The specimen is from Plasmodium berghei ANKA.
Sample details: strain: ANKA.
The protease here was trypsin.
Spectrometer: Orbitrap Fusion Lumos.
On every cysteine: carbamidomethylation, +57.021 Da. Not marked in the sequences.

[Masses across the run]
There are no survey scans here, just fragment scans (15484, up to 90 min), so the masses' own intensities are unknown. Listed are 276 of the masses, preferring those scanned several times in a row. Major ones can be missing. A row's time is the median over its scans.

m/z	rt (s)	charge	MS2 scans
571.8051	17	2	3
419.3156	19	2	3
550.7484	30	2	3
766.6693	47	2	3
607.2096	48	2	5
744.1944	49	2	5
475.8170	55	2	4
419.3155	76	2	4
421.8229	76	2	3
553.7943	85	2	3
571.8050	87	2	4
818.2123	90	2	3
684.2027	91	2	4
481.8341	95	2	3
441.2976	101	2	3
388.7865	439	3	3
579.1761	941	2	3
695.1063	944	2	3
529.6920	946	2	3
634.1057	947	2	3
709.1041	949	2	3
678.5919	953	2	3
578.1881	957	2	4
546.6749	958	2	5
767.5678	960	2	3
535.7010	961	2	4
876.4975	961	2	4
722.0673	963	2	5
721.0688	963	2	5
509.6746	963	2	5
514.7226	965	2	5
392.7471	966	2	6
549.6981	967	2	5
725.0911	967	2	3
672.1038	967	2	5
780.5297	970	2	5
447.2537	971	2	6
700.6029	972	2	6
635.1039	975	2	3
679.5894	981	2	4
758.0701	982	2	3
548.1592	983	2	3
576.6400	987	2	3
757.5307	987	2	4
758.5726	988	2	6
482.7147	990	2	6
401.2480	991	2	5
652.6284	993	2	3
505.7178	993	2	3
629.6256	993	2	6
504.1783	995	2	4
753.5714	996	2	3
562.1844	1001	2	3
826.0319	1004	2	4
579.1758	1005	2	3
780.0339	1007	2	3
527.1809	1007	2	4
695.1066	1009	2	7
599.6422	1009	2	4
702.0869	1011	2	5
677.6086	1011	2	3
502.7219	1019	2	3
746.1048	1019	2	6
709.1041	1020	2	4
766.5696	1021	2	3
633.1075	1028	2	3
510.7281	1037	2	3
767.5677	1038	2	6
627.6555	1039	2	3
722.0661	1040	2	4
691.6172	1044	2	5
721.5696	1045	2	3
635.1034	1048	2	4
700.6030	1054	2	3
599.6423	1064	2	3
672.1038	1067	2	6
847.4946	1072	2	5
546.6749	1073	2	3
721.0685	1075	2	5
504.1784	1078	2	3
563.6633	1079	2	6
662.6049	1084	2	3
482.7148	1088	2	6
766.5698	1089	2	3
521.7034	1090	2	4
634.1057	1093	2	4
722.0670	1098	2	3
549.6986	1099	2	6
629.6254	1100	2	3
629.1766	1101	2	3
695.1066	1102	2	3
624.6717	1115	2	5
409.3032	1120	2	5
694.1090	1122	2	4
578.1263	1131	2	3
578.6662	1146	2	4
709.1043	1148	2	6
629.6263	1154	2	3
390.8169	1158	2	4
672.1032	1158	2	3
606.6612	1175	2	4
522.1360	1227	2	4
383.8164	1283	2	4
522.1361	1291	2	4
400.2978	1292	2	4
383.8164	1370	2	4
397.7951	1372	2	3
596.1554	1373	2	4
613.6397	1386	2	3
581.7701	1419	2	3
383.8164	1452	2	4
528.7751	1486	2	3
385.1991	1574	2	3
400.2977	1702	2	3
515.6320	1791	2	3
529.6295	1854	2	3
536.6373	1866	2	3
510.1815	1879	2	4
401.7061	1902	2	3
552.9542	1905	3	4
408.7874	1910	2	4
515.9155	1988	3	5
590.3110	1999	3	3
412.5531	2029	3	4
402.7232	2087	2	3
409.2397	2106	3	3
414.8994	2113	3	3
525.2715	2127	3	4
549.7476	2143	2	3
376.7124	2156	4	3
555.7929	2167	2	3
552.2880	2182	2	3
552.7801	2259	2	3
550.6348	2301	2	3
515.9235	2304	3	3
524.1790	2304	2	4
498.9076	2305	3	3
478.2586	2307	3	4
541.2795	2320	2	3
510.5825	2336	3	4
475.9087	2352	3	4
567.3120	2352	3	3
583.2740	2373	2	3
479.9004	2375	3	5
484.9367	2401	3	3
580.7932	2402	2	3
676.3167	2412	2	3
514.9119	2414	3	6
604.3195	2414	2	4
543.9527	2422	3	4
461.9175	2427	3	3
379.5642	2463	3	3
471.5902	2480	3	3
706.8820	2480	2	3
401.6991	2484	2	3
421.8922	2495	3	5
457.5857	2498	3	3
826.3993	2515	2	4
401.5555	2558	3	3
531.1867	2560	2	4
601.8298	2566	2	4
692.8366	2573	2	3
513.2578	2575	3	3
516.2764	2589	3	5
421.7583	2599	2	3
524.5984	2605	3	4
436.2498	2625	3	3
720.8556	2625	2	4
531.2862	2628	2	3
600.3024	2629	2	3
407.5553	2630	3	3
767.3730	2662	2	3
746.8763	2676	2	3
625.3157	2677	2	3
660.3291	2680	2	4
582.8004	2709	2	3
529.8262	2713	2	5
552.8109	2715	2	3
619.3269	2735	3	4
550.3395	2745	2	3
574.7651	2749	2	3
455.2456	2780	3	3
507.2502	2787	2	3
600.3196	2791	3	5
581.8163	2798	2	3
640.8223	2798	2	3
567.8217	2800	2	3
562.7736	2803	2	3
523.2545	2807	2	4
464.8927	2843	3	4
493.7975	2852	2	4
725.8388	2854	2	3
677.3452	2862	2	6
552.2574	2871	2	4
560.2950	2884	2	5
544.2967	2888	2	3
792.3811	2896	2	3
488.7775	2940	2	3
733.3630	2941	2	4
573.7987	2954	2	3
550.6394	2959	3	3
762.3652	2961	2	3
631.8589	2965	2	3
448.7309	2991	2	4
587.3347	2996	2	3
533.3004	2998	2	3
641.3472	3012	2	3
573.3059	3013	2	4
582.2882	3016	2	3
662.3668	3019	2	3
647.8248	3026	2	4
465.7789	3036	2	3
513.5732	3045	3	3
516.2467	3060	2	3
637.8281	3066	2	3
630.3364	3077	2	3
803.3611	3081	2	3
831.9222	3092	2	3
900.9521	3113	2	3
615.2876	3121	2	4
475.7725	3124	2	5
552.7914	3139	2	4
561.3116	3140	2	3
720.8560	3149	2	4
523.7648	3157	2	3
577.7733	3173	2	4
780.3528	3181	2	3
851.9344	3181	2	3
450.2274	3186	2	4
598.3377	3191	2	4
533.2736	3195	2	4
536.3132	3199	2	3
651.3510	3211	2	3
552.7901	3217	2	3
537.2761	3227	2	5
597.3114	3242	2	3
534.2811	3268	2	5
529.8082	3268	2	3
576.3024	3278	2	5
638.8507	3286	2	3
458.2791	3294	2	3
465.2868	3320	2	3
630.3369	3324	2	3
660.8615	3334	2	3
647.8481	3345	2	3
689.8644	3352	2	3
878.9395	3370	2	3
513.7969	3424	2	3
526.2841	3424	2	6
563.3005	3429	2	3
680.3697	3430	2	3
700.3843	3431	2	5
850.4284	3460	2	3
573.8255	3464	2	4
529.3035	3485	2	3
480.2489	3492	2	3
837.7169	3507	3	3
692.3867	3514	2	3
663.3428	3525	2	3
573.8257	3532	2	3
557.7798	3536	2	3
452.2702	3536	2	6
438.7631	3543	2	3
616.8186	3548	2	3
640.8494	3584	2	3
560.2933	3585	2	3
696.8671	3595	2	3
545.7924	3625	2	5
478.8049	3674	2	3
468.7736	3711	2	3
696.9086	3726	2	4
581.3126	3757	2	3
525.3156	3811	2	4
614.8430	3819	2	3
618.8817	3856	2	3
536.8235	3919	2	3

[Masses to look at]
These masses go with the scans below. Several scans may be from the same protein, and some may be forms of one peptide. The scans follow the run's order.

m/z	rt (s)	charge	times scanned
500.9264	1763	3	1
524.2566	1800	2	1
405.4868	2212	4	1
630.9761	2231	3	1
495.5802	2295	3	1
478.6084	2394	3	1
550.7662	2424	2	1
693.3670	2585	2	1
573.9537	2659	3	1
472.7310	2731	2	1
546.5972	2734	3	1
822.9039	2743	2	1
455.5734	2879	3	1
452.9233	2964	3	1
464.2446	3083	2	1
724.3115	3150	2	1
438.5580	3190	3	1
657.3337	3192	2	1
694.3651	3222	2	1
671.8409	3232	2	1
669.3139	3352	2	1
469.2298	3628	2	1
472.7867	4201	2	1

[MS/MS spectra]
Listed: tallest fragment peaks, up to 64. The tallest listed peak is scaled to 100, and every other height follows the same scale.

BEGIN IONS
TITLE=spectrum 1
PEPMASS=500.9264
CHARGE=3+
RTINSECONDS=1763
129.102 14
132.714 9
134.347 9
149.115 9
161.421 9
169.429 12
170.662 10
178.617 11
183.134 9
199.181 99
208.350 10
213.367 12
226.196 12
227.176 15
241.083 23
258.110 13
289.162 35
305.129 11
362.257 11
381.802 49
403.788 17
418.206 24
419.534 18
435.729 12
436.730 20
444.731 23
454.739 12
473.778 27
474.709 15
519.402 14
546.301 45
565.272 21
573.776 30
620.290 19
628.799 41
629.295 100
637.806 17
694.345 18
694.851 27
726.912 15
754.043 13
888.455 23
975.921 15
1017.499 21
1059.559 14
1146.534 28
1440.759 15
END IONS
Peaks accounted for: [(199.18, "a(2)"), (227.18, "b(2)"), (258.11, "internal QE"), (289.16, "y(2)"), (418.21, "y(3)"), (435.73, "y(7)-H2O²⁺"), (444.73, "y(7)²⁺"), (546.30, "y(4)"), (573.78, "y(9)²⁺"), (628.80, "y(10)-H2O²⁺"), (629.30, "y(10)-NH3²⁺"), (637.81, "y(10)²⁺"), (694.35, "y(11)²⁺"), (694.85, "y(11)²⁺ M+1"), (888.46, "y(7)"), (1017.50, "y(8)"), (1146.53, "y(9)")]
ID: ILQEEENVKENR - 0.99
Protein: PHAX domain-containing protein, putative (PBANKA_0506100, A0A509AG33)

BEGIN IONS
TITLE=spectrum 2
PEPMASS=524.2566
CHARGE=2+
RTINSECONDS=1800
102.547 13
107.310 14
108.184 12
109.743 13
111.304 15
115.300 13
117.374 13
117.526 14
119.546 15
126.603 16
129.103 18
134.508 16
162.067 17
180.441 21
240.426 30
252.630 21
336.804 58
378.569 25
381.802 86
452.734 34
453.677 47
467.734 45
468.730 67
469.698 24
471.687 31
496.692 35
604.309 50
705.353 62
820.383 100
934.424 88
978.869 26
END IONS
Peaks accounted for: [(604.31, "y(5)"), (705.35, "y(6)"), (820.38, "y(7)"), (934.42, "y(8)")]
ID: INDTDLSNR - 0.99
Protein: PHAX domain-containing protein, putative (PBANKA_0506100, A0A509AG33)

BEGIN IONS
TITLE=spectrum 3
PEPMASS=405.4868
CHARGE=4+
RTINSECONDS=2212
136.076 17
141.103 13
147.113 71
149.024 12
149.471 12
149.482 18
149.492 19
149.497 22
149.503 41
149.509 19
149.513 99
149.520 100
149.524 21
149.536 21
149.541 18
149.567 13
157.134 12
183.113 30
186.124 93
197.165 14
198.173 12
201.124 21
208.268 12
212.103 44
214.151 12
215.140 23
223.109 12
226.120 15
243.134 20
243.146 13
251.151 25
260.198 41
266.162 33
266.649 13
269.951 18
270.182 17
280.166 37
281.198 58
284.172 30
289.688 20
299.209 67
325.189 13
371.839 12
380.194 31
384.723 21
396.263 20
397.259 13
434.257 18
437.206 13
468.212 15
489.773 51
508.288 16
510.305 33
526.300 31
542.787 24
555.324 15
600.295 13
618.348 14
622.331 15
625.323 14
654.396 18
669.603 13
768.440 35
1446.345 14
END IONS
Peaks accounted for: [(141.10, "b(3)-H2O²⁺"), (147.11, "y(1)"), (186.12, "b(2)"), (266.16, "y(2)-H2O"), (281.20, "b(3)-H2O"), (284.17, "y(2)"), (299.21, "b(3)"), (325.19, "internal IPN"), (380.19, "internal EIH"), (384.72, "y(6)²⁺"), (396.26, "b(4)"), (397.26, "y(3)"), (434.26, "y(7)²⁺"), (489.77, "y(8)-H2O²⁺"), (508.29, "y(4)-H2O"), (510.31, "b(5)"), (526.30, "y(4)"), (555.32, "y(9)²⁺"), (654.40, "y(5)"), (768.44, "y(6)")]
ID: GKIPNLEVNKEIHK - 0.99
Protein: PHAX domain-containing protein, putative (PBANKA_0506100, A0A509AG33)

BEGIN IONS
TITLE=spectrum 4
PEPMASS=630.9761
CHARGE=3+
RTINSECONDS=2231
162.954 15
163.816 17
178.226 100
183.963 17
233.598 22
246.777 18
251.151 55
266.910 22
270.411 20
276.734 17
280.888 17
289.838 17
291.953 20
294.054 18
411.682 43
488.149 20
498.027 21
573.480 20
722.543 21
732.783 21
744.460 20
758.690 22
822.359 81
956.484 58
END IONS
Peaks accounted for: [(251.15, "b(2)"), (411.68, "b(7)²⁺"), (822.36, "b(7)"), (956.48, "y(8)")]
ID: HLPCENAINTQSELHK - 0.60
Protein: Kelch domain-containing protein, putative (PBANKA_1331400, A0A509AQT6), if the peptide is right

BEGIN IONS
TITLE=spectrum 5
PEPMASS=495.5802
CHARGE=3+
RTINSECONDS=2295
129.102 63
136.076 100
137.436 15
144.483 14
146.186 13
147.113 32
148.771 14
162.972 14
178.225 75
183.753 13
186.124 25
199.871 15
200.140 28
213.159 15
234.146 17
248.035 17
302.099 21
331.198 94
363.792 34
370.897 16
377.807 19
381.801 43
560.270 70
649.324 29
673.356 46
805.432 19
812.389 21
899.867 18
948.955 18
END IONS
Peaks accounted for: [(129.10, "y(1)-H2O"), (136.08, "imm(Y)"), (147.11, "y(1)"), (234.15, "y(2)"), (331.20, "y(3)"), (560.27, "y(5)"), (649.32, "b(5)"), (673.36, "y(6)"), (812.39, "b(6)")]
ID: IKDEYYINDPSK - 0.99
Protein: Kelch domain-containing protein, putative (PBANKA_1331400, A0A509AQT6)

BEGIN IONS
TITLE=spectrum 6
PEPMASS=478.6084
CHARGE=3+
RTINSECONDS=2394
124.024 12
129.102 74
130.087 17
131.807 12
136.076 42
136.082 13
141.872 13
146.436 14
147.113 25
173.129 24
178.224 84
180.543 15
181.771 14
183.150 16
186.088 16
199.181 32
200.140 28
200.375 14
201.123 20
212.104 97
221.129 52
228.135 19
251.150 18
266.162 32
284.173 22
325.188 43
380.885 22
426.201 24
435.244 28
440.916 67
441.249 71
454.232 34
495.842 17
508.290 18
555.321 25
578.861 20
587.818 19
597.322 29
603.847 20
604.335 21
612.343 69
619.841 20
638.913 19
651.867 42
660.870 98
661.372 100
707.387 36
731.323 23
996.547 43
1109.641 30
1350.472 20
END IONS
Relative to scan 3, the neutral mass is about 185.11 Da lighter. Recurring here: that scan's y(1), y(2) and y(9)²⁺. Moved by the same mass: that scan's b(5) to 325.19 (b(3) here).
Peaks accounted for: [(129.10, "y(1)-H2O"), (130.09, "y(1)-NH3"), (147.11, "y(1)"), (183.15, "a(2)"), (266.16, "y(2)-H2O"), (284.17, "y(2)"), (325.19, "b(3)"), (440.92, "y(11)³⁺"), (441.25, "y(11)³⁺ M+1"), (454.23, "internal PNLE"), (508.29, "y(4)-H2O"), (555.32, "y(9)²⁺"), (612.34, "y(10)²⁺"), (651.87, "y(11)-H2O²⁺"), (660.87, "y(11)²⁺"), (661.37, "y(11)²⁺ M+1"), (996.55, "y(8)"), (1109.64, "y(9)")]
ID: IPNLEVNKEIHK - 0.99
Protein: PHAX domain-containing protein, putative (PBANKA_0506100, A0A509AG33)

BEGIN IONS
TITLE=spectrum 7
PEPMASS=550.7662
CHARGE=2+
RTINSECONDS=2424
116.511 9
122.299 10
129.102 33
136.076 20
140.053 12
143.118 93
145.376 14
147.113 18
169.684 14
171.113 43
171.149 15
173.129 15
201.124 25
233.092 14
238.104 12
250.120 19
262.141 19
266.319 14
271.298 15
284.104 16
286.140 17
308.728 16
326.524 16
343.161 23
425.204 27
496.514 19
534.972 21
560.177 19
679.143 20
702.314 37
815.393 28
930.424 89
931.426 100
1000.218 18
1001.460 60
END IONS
Peaks accounted for: [(129.10, "y(1)-H2O"), (136.08, "imm(Y)"), (143.12, "a(2)"), (147.11, "y(1)"), (171.11, "b(2)"), (262.14, "y(2)"), (286.14, "b(3)"), (343.16, "internal DIN"), (425.20, "y(3)"), (702.31, "y(5)"), (815.39, "y(6)"), (930.42, "y(7)"), (931.43, "y(7) M+1"), (1001.46, "y(8)")]
ID: VADINYYDK - 0.99
Protein: PHAX domain-containing protein, putative (PBANKA_0506100, A0A509AG33)

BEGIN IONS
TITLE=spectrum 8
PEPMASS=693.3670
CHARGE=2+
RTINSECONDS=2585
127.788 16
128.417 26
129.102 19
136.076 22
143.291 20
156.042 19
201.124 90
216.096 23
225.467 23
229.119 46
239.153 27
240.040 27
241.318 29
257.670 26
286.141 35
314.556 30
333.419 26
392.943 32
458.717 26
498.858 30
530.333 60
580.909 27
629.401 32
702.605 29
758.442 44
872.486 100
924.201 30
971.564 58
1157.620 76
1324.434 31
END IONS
Peaks accounted for: [(129.10, "y(1)-H2O"), (201.12, "a(2)"), (229.12, "b(2)"), (286.14, "b(3)"), (530.33, "y(6)"), (629.40, "y(7)"), (758.44, "y(8)"), (872.49, "y(9)"), (971.56, "y(10)"), (1157.62, "y(12)")]
ID: VEGEVNEVGAGVVK - 0.99
Protein: Kelch domain-containing protein, putative (PBANKA_1331400, A0A509AQT6)

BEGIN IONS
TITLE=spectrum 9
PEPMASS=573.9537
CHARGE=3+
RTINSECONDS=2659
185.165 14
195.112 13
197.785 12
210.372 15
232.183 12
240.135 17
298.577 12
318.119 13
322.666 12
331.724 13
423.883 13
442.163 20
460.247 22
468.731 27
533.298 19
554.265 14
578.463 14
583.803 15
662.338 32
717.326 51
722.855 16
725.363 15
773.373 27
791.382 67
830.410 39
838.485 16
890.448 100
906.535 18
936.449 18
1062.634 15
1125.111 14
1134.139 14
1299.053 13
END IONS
Peaks accounted for: [(322.67, "y(5)-H2O²⁺"), (442.16, "internal YDY"), (533.30, "y(4)"), (554.27, "b(4)"), (583.80, "y(9)²⁺"), (662.34, "y(5)"), (717.33, "b(5)"), (722.86, "b(11)²⁺"), (773.37, "y(6)-H2O"), (791.38, "y(6)"), (830.41, "b(6)"), (890.45, "y(7)")]
ID: FKYDYIVEEEKEK - 0.99
Protein: PHAX domain-containing protein, putative (PBANKA_0506100, A0A509AG33)

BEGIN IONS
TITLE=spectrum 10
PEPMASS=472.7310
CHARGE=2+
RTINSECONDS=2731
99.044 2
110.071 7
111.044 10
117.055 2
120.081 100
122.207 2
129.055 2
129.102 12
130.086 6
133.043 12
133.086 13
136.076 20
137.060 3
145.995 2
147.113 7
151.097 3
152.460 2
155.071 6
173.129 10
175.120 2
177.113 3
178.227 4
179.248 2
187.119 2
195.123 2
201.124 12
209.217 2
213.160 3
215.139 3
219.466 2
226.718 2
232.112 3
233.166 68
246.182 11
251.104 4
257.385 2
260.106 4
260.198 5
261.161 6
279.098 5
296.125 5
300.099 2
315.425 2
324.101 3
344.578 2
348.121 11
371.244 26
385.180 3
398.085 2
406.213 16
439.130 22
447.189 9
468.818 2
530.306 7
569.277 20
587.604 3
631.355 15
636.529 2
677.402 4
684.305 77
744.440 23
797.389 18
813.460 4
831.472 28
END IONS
Peaks accounted for: [(120.08, "imm(F)"), (129.10, "y(1)-H2O"), (130.09, "y(1)-NH3"), (133.04, "imm(C(cam))"), (136.08, "imm(Y)"), (147.11, "y(1)"), (232.11, "internal CV-CO"), (233.17, "a(2)"), (246.18, "y(2)"), (251.10, "internal DY-CO"), (260.11, "internal CV"), (261.16, "b(2)"), (279.10, "internal DY"), (324.10, "internal YC"), (406.21, "y(3)"), (439.13, "internal DYC"), (569.28, "y(4)"), (684.31, "y(5)"), (797.39, "y(6)")]
ID: FIDYCVK - 0.95
Protein: PHAX domain-containing protein, putative (PBANKA_0506100, A0A509AG33)
Looks chimeric with: ISLTQNLR [z=2] - y(1) 175.12, b(2) 201.12, y(4) 530.31, y(5) 631.36, y(6) 744.44, y(7) 831.47

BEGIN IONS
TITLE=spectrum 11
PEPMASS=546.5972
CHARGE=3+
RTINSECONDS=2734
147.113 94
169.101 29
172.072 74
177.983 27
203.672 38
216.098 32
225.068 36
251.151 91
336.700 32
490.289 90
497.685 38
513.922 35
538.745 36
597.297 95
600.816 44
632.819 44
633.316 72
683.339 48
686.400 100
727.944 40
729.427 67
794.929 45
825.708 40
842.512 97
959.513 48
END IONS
Peaks accounted for: [(147.11, "y(1)"), (172.07, "b(2)"), (597.30, "y(10)²⁺"), (600.82, "y(11)-CH4SO²⁺"), (632.82, "y(11)²⁺"), (683.34, "y(12)²⁺"), (686.40, "y(6)"), (959.51, "y(8)")]
ID: GNTTASM[Oxidation]CIHFAAIK - 0.99
Protein: PHAX domain-containing protein, putative (PBANKA_0506100, A0A509AG33)

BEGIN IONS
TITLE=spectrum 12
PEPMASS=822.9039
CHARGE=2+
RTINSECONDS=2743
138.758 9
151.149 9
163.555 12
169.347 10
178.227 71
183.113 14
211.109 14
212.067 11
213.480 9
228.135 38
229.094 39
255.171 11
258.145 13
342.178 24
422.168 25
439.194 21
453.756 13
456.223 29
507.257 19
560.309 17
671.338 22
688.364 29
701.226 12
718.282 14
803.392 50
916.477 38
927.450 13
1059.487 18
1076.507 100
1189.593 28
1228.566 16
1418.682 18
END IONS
Peaks accounted for: [(211.11, "b(2)-NH3"), (228.14, "b(2)"), (229.09, "internal NN"), (258.15, "y(2)-H2O"), (342.18, "b(3)"), (439.19, "b(4)-NH3"), (456.22, "b(4)"), (560.31, "y(5)"), (671.34, "y(6)-NH3"), (688.36, "y(6)"), (803.39, "y(7)"), (916.48, "y(8)"), (1059.49, "y(9)-NH3"), (1076.51, "y(9)"), (1189.59, "y(10)")]
ID: LNNNICIDQGNIEK - 0.99
Protein: PHAX domain-containing protein, putative (PBANKA_0506100, A0A509AG33)

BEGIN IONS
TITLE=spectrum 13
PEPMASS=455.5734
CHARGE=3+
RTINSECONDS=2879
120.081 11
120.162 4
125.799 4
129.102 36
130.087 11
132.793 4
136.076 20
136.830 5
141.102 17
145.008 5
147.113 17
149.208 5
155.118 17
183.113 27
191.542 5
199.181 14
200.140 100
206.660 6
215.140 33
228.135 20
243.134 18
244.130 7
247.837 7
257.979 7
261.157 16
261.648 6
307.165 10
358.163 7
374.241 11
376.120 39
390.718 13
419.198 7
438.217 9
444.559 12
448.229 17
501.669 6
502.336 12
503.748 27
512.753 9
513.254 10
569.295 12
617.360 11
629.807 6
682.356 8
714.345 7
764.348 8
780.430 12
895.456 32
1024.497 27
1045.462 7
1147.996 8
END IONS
Peaks accounted for: [(129.10, "y(1)-H2O"), (130.09, "y(1)-NH3"), (136.08, "imm(Y)"), (147.11, "y(1)"), (200.14, "a(2)"), (215.14, "internal IE-CO"), (228.14, "b(2)"), (243.13, "internal IE"), (244.13, "y(2)-NH3"), (261.16, "y(2)"), (358.16, "internal IED"), (374.24, "y(3)"), (390.72, "y(6)²⁺"), (448.23, "y(7)²⁺"), (502.34, "y(4)"), (503.75, "y(8)-H2O²⁺"), (512.75, "y(8)²⁺"), (513.25, "y(8)²⁺ M+1"), (569.30, "y(9)²⁺"), (617.36, "y(5)"), (780.43, "y(6)"), (895.46, "y(7)"), (1024.50, "y(8)")]
ID: NIIEDYDKLNK - 0.99
Protein: PHAX domain-containing protein, putative (PBANKA_0506100, A0A509AG33)

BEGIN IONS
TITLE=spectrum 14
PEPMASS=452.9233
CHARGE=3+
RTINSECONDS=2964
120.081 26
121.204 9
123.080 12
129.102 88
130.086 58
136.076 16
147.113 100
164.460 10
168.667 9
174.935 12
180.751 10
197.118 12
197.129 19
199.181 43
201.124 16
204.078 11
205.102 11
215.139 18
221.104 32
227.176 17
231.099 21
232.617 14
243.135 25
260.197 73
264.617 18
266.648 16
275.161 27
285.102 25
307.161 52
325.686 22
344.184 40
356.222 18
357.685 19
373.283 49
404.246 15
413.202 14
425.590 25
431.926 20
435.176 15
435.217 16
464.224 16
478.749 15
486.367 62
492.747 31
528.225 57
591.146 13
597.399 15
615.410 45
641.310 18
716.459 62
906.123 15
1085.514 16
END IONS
Peaks accounted for: [(129.10, "y(1)-H2O"), (130.09, "y(1)-NH3"), (147.11, "y(1)"), (197.13, "internal IT-H2O"), (199.18, "internal LL-CO"), (215.14, "internal IT"), (221.10, "b(2)-CH4SO"), (227.18, "internal LL"), (231.10, "internal TE"), (243.14, "internal EL"), (260.20, "y(2)"), (264.62, "b(4)²⁺"), (285.10, "b(2)"), (344.18, "internal ITE"), (356.22, "internal ELL"), (373.28, "y(3)"), (413.20, "b(3)"), (464.22, "b(4)-CH4SO"), (486.37, "y(4)"), (492.75, "b(8)²⁺"), (528.23, "b(4)"), (597.40, "y(5)-H2O"), (615.41, "y(5)"), (641.31, "b(5)"), (716.46, "y(6)")]
ID: M[Oxidation]HKDITELLLK - 0.99
Protein: PHAX domain-containing protein, putative (PBANKA_0506100, A0A509AG33)

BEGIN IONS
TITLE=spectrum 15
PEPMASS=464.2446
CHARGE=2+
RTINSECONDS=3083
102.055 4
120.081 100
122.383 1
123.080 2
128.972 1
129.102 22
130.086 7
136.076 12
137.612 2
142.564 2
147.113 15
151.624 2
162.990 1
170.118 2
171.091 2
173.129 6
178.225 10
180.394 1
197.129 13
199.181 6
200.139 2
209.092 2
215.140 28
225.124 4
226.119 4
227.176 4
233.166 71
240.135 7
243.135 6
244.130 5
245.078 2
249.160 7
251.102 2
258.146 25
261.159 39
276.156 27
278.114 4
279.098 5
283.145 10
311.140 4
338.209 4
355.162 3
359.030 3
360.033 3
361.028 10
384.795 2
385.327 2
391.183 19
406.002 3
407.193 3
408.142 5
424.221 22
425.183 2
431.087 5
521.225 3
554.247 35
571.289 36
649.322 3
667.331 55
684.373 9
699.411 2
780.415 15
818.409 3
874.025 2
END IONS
Peaks accounted for: [(102.06, "imm(E)"), (120.08, "imm(F)"), (129.10, "y(1)-H2O"), (130.09, "y(1)-NH3"), (136.08, "imm(Y)"), (147.11, "y(1)"), (199.18, "internal LI-CO"), (227.18, "internal LI"), (233.17, "a(2)"), (245.08, "internal DE"), (251.10, "internal YD-CO"), (258.15, "y(2)-H2O"), (261.16, "b(2)"), (276.16, "y(2)"), (279.10, "internal YD"), (391.18, "y(3)"), (408.14, "internal YDE"), (521.23, "internal IYDE"), (554.25, "y(4)"), (649.32, "y(5)-H2O"), (667.33, "y(5)"), (780.42, "y(6)")]
ID: FLIYDEK - 0.99
Protein: PHAX domain-containing protein, putative (PBANKA_0506100, A0A509AG33)

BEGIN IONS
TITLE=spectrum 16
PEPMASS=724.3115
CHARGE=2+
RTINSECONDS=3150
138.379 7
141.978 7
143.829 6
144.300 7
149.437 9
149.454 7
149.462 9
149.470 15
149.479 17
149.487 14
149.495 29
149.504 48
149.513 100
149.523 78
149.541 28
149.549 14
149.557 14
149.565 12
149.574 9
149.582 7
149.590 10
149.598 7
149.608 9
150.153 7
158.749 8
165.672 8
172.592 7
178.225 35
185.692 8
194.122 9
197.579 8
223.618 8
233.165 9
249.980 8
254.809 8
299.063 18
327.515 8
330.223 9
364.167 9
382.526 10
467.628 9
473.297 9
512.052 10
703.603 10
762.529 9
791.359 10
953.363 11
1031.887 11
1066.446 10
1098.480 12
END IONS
Peaks accounted for: [(364.17, "b(3)-H2O"), (953.36, "y(8)"), (1066.45, "y(9)")]
ID: FSFLSNDNNM[Oxidation]DK - 0.60
Protein: PHAX domain-containing protein, putative (PBANKA_0506100, A0A509AG33), if the peptide is right

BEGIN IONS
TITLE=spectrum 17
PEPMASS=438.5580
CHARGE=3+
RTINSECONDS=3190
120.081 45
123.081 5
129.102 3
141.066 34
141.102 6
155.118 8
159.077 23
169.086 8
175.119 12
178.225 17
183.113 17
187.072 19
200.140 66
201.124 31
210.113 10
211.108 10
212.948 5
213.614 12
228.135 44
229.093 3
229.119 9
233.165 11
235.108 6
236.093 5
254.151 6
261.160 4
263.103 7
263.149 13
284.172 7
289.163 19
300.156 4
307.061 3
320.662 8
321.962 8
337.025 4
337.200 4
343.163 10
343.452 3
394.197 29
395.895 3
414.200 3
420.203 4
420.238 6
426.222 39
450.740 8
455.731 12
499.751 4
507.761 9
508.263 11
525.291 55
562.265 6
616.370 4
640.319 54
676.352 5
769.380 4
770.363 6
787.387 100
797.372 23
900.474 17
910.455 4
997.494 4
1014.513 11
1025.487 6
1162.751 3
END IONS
Peaks accounted for: [(120.08, "imm(F)"), (159.08, "a(2)"), (175.12, "y(1)"), (187.07, "b(2)"), (200.14, "internal IN-CO"), (201.12, "internal DI-CO"), (213.61, "y(3)²⁺"), (228.14, "internal IN"), (229.12, "internal DI"), (233.17, "internal IF-CO"), (235.11, "internal FD-CO"), (261.16, "internal IF"), (263.10, "internal FD"), (263.15, "y(4)²⁺"), (289.16, "y(2)"), (300.16, "b(3)"), (320.66, "y(5)²⁺"), (343.16, "internal DIN"), (394.20, "y(6)²⁺"), (414.20, "b(4)"), (426.22, "y(3)"), (450.74, "y(7)²⁺"), (507.76, "y(8)²⁺"), (508.26, "y(4)-NH3"), (525.29, "y(4)"), (640.32, "y(5)"), (769.38, "y(6)-H2O"), (770.36, "y(6)-NH3"), (787.39, "y(6)"), (900.47, "y(7)"), (997.49, "y(8)-NH3"), (1014.51, "y(8)")]
ID: ADINIFDVHNR - 0.99
Protein: PHAX domain-containing protein, putative (PBANKA_0506100, A0A509AG33)

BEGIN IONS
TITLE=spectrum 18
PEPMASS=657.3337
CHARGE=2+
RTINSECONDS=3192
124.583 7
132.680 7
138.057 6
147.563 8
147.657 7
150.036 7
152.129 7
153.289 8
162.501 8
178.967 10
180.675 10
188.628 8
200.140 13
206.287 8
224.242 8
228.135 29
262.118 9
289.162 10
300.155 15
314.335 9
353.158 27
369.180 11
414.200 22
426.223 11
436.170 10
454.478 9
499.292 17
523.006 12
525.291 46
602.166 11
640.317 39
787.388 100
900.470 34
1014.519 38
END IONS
The same neutral mass as scan 17, at another charge and at about the same time. Recurring here: scan 17's b(4), y(2), y(3), y(4), y(5), y(6), y(7) and y(8).
Peaks accounted for: [(200.14, "internal IN-CO"), (228.14, "internal IN"), (289.16, "y(2)"), (300.16, "b(3)"), (414.20, "b(4)"), (426.22, "y(3)"), (525.29, "y(4)"), (640.32, "y(5)"), (787.39, "y(6)"), (900.47, "y(7)"), (1014.52, "y(8)")]
ID: ADINIFDVHNR - 0.99
Protein: PHAX domain-containing protein, putative (PBANKA_0506100, A0A509AG33)

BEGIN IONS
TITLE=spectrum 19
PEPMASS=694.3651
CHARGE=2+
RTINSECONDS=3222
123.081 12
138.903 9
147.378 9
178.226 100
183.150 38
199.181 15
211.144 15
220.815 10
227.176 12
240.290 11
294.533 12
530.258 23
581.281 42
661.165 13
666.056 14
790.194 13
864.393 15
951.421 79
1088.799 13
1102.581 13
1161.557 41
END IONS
Peaks accounted for: [(183.15, "internal LP-CO"), (199.18, "a(2)"), (211.14, "internal LP"), (227.18, "b(2)"), (530.26, "y(4)"), (581.28, "y(10)²⁺"), (864.39, "y(7)"), (951.42, "y(8)"), (1161.56, "y(10)")]
ID: LLPLSGNYPEER - 0.90
Protein: Kelch domain-containing protein, putative (PBANKA_1331400, A0A509AQT6)

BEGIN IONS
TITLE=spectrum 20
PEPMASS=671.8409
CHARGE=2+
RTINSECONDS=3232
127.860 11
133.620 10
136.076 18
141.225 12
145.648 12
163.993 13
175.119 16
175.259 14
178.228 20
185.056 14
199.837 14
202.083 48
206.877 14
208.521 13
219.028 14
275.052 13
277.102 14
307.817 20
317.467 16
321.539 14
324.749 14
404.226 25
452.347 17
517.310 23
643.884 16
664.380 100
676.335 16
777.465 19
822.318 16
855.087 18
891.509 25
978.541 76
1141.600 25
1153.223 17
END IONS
Peaks accounted for: [(136.08, "imm(Y)"), (175.12, "y(1)"), (185.06, "b(2)-NH3"), (202.08, "b(2)"), (404.23, "y(3)"), (517.31, "y(4)"), (664.38, "y(5)"), (777.47, "y(6)"), (891.51, "y(7)"), (978.54, "y(8)"), (1141.60, "y(9)")]
ID: SNYSNIFITQR - 0.99
Protein: Kelch domain-containing protein, putative (PBANKA_1331400, A0A509AQT6)

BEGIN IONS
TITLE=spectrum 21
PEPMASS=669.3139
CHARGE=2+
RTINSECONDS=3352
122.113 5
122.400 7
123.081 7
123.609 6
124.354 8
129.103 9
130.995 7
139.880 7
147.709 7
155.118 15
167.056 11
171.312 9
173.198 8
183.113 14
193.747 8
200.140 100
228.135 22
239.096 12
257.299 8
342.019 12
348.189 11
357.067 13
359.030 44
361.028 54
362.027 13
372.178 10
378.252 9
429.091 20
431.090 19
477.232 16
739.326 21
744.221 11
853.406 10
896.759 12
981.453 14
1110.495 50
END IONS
Peaks accounted for: [(129.10, "y(1)-H2O"), (200.14, "a(2)"), (228.14, "b(2)"), (348.19, "y(3)"), (372.18, "internal IEE"), (477.23, "y(4)"), (739.33, "y(6)"), (981.45, "y(8)"), (1110.50, "y(9)")]
ID: NIEEIFDESNK - 0.99
Protein: PHAX domain-containing protein, putative (PBANKA_0506100, A0A509AG33)

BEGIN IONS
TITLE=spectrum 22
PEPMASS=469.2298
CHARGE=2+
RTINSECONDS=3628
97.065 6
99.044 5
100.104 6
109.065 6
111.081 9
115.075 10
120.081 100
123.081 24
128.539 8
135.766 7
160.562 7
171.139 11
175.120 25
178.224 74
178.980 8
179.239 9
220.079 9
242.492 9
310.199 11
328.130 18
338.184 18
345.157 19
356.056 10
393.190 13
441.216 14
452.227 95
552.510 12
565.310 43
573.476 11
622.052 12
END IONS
Peaks accounted for: [(120.08, "imm(F)"), (175.12, "y(1)"), (338.18, "y(2)"), (345.16, "a(3)"), (452.23, "y(3)"), (565.31, "y(4)")]
ID: [Gln->pyro-Glu]-QNFLNYR - 0.98
Protein: PHAX domain-containing protein, putative (PBANKA_0506100, A0A509AG33)

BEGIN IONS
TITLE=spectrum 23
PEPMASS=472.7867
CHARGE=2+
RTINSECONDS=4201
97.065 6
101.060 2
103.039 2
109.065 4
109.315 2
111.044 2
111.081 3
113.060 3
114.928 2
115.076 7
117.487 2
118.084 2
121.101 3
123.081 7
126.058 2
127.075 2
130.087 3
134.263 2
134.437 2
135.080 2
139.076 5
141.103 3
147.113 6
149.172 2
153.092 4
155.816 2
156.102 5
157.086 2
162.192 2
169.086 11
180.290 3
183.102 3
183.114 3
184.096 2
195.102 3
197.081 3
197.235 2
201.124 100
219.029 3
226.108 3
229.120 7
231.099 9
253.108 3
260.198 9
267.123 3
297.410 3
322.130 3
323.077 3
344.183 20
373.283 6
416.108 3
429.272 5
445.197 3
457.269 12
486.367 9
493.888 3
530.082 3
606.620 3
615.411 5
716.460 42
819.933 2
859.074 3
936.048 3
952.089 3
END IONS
Compared with scan 14, the neutral mass is about 412.19 Da lighter. Shared peaks include that scan's y(1), y(2), y(3), y(4), y(5) and y(6). Moved by the same mass: that scan's b(5) to 229.12 (b(2) here).
Peaks accounted for: [(130.09, "y(1)-NH3"), (147.11, "y(1)"), (201.12, "a(2)"), (229.12, "b(2)"), (231.10, "internal TE"), (260.20, "y(2)"), (344.18, "internal ITE"), (373.28, "y(3)"), (457.27, "internal ITEL"), (486.37, "y(4)"), (615.41, "y(5)"), (716.46, "y(6)")]
ID: DITELLLK - 0.99
Protein: PHAX domain-containing protein, putative (PBANKA_0506100, A0A509AG33)

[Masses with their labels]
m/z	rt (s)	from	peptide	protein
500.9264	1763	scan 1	ILQEEENVKENR	PHAX domain-containing protein, putative (A0A509AG33)
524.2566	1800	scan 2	INDTDLSNR	PHAX domain-containing protein, putative (A0A509AG33)
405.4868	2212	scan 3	GKIPNLEVNKEIHK	PHAX domain-containing protein, putative (A0A509AG33)
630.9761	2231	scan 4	HLPCENAINTQSELHK (uncertain)	Kelch domain-containing protein, putative (A0A509AQT6), if the peptide is right
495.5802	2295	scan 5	IKDEYYINDPSK	Kelch domain-containing protein, putative (A0A509AQT6)
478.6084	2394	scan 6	IPNLEVNKEIHK	PHAX domain-containing protein, putative (A0A509AG33)
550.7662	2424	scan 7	VADINYYDK	PHAX domain-containing protein, putative (A0A509AG33)
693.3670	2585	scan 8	VEGEVNEVGAGVVK	Kelch domain-containing protein, putative (A0A509AQT6)
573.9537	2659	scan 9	FKYDYIVEEEKEK	PHAX domain-containing protein, putative (A0A509AG33)
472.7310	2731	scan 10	FIDYCVK	PHAX domain-containing protein, putative (A0A509AG33)
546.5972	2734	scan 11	GNTTASM[Oxidation]CIHFAAIK	PHAX domain-containing protein, putative (A0A509AG33)
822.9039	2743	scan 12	LNNNICIDQGNIEK	PHAX domain-containing protein, putative (A0A509AG33)
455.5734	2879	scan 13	NIIEDYDKLNK	PHAX domain-containing protein, putative (A0A509AG33)
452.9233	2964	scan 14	M[Oxidation]HKDITELLLK	PHAX domain-containing protein, putative (A0A509AG33)
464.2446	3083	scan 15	FLIYDEK	PHAX domain-containing protein, putative (A0A509AG33)
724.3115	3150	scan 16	FSFLSNDNNM[Oxidation]DK (uncertain)	PHAX domain-containing protein, putative (A0A509AG33), if the peptide is right
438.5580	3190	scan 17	ADINIFDVHNR	PHAX domain-containing protein, putative (A0A509AG33)
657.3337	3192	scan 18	ADINIFDVHNR	PHAX domain-containing protein, putative (A0A509AG33)
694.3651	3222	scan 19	LLPLSGNYPEER	Kelch domain-containing protein, putative (A0A509AQT6)
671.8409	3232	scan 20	SNYSNIFITQR	Kelch domain-containing protein, putative (A0A509AQT6)
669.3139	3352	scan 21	NIEEIFDESNK	PHAX domain-containing protein, putative (A0A509AG33)
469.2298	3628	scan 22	[Gln->pyro-Glu]-QNFLNYR	PHAX domain-containing protein, putative (A0A509AG33)
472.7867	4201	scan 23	DITELLLK	PHAX domain-containing protein, putative (A0A509AG33)

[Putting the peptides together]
- Scans 1, 2, 3, 6, 7, 9, 10, 11, 12, 13, 14, 15, 17, 18, 21, 22 and 23: 16 peptides of PHAX domain-containing protein, putative (PBANKA_0506100, A0A509AG33). These scans cover residues 499-505, 533-546, 701-721, 790-811, 906-914, 960-970, 988-1002, 1018-1026, 1043-1060, 1290-1302 and 1313-1324 of its 1682 residues. Scan 16 may belong here too.
- Scans 5, 8, 19 and 20: 4 peptides of Kelch domain-containing protein, putative (PBANKA_1331400, A0A509AQT6). These scans cover residues 786-797, 1175-1185, 2153-2166 and 2253-2264 of its 2623 residues. Scan 4 may belong here too.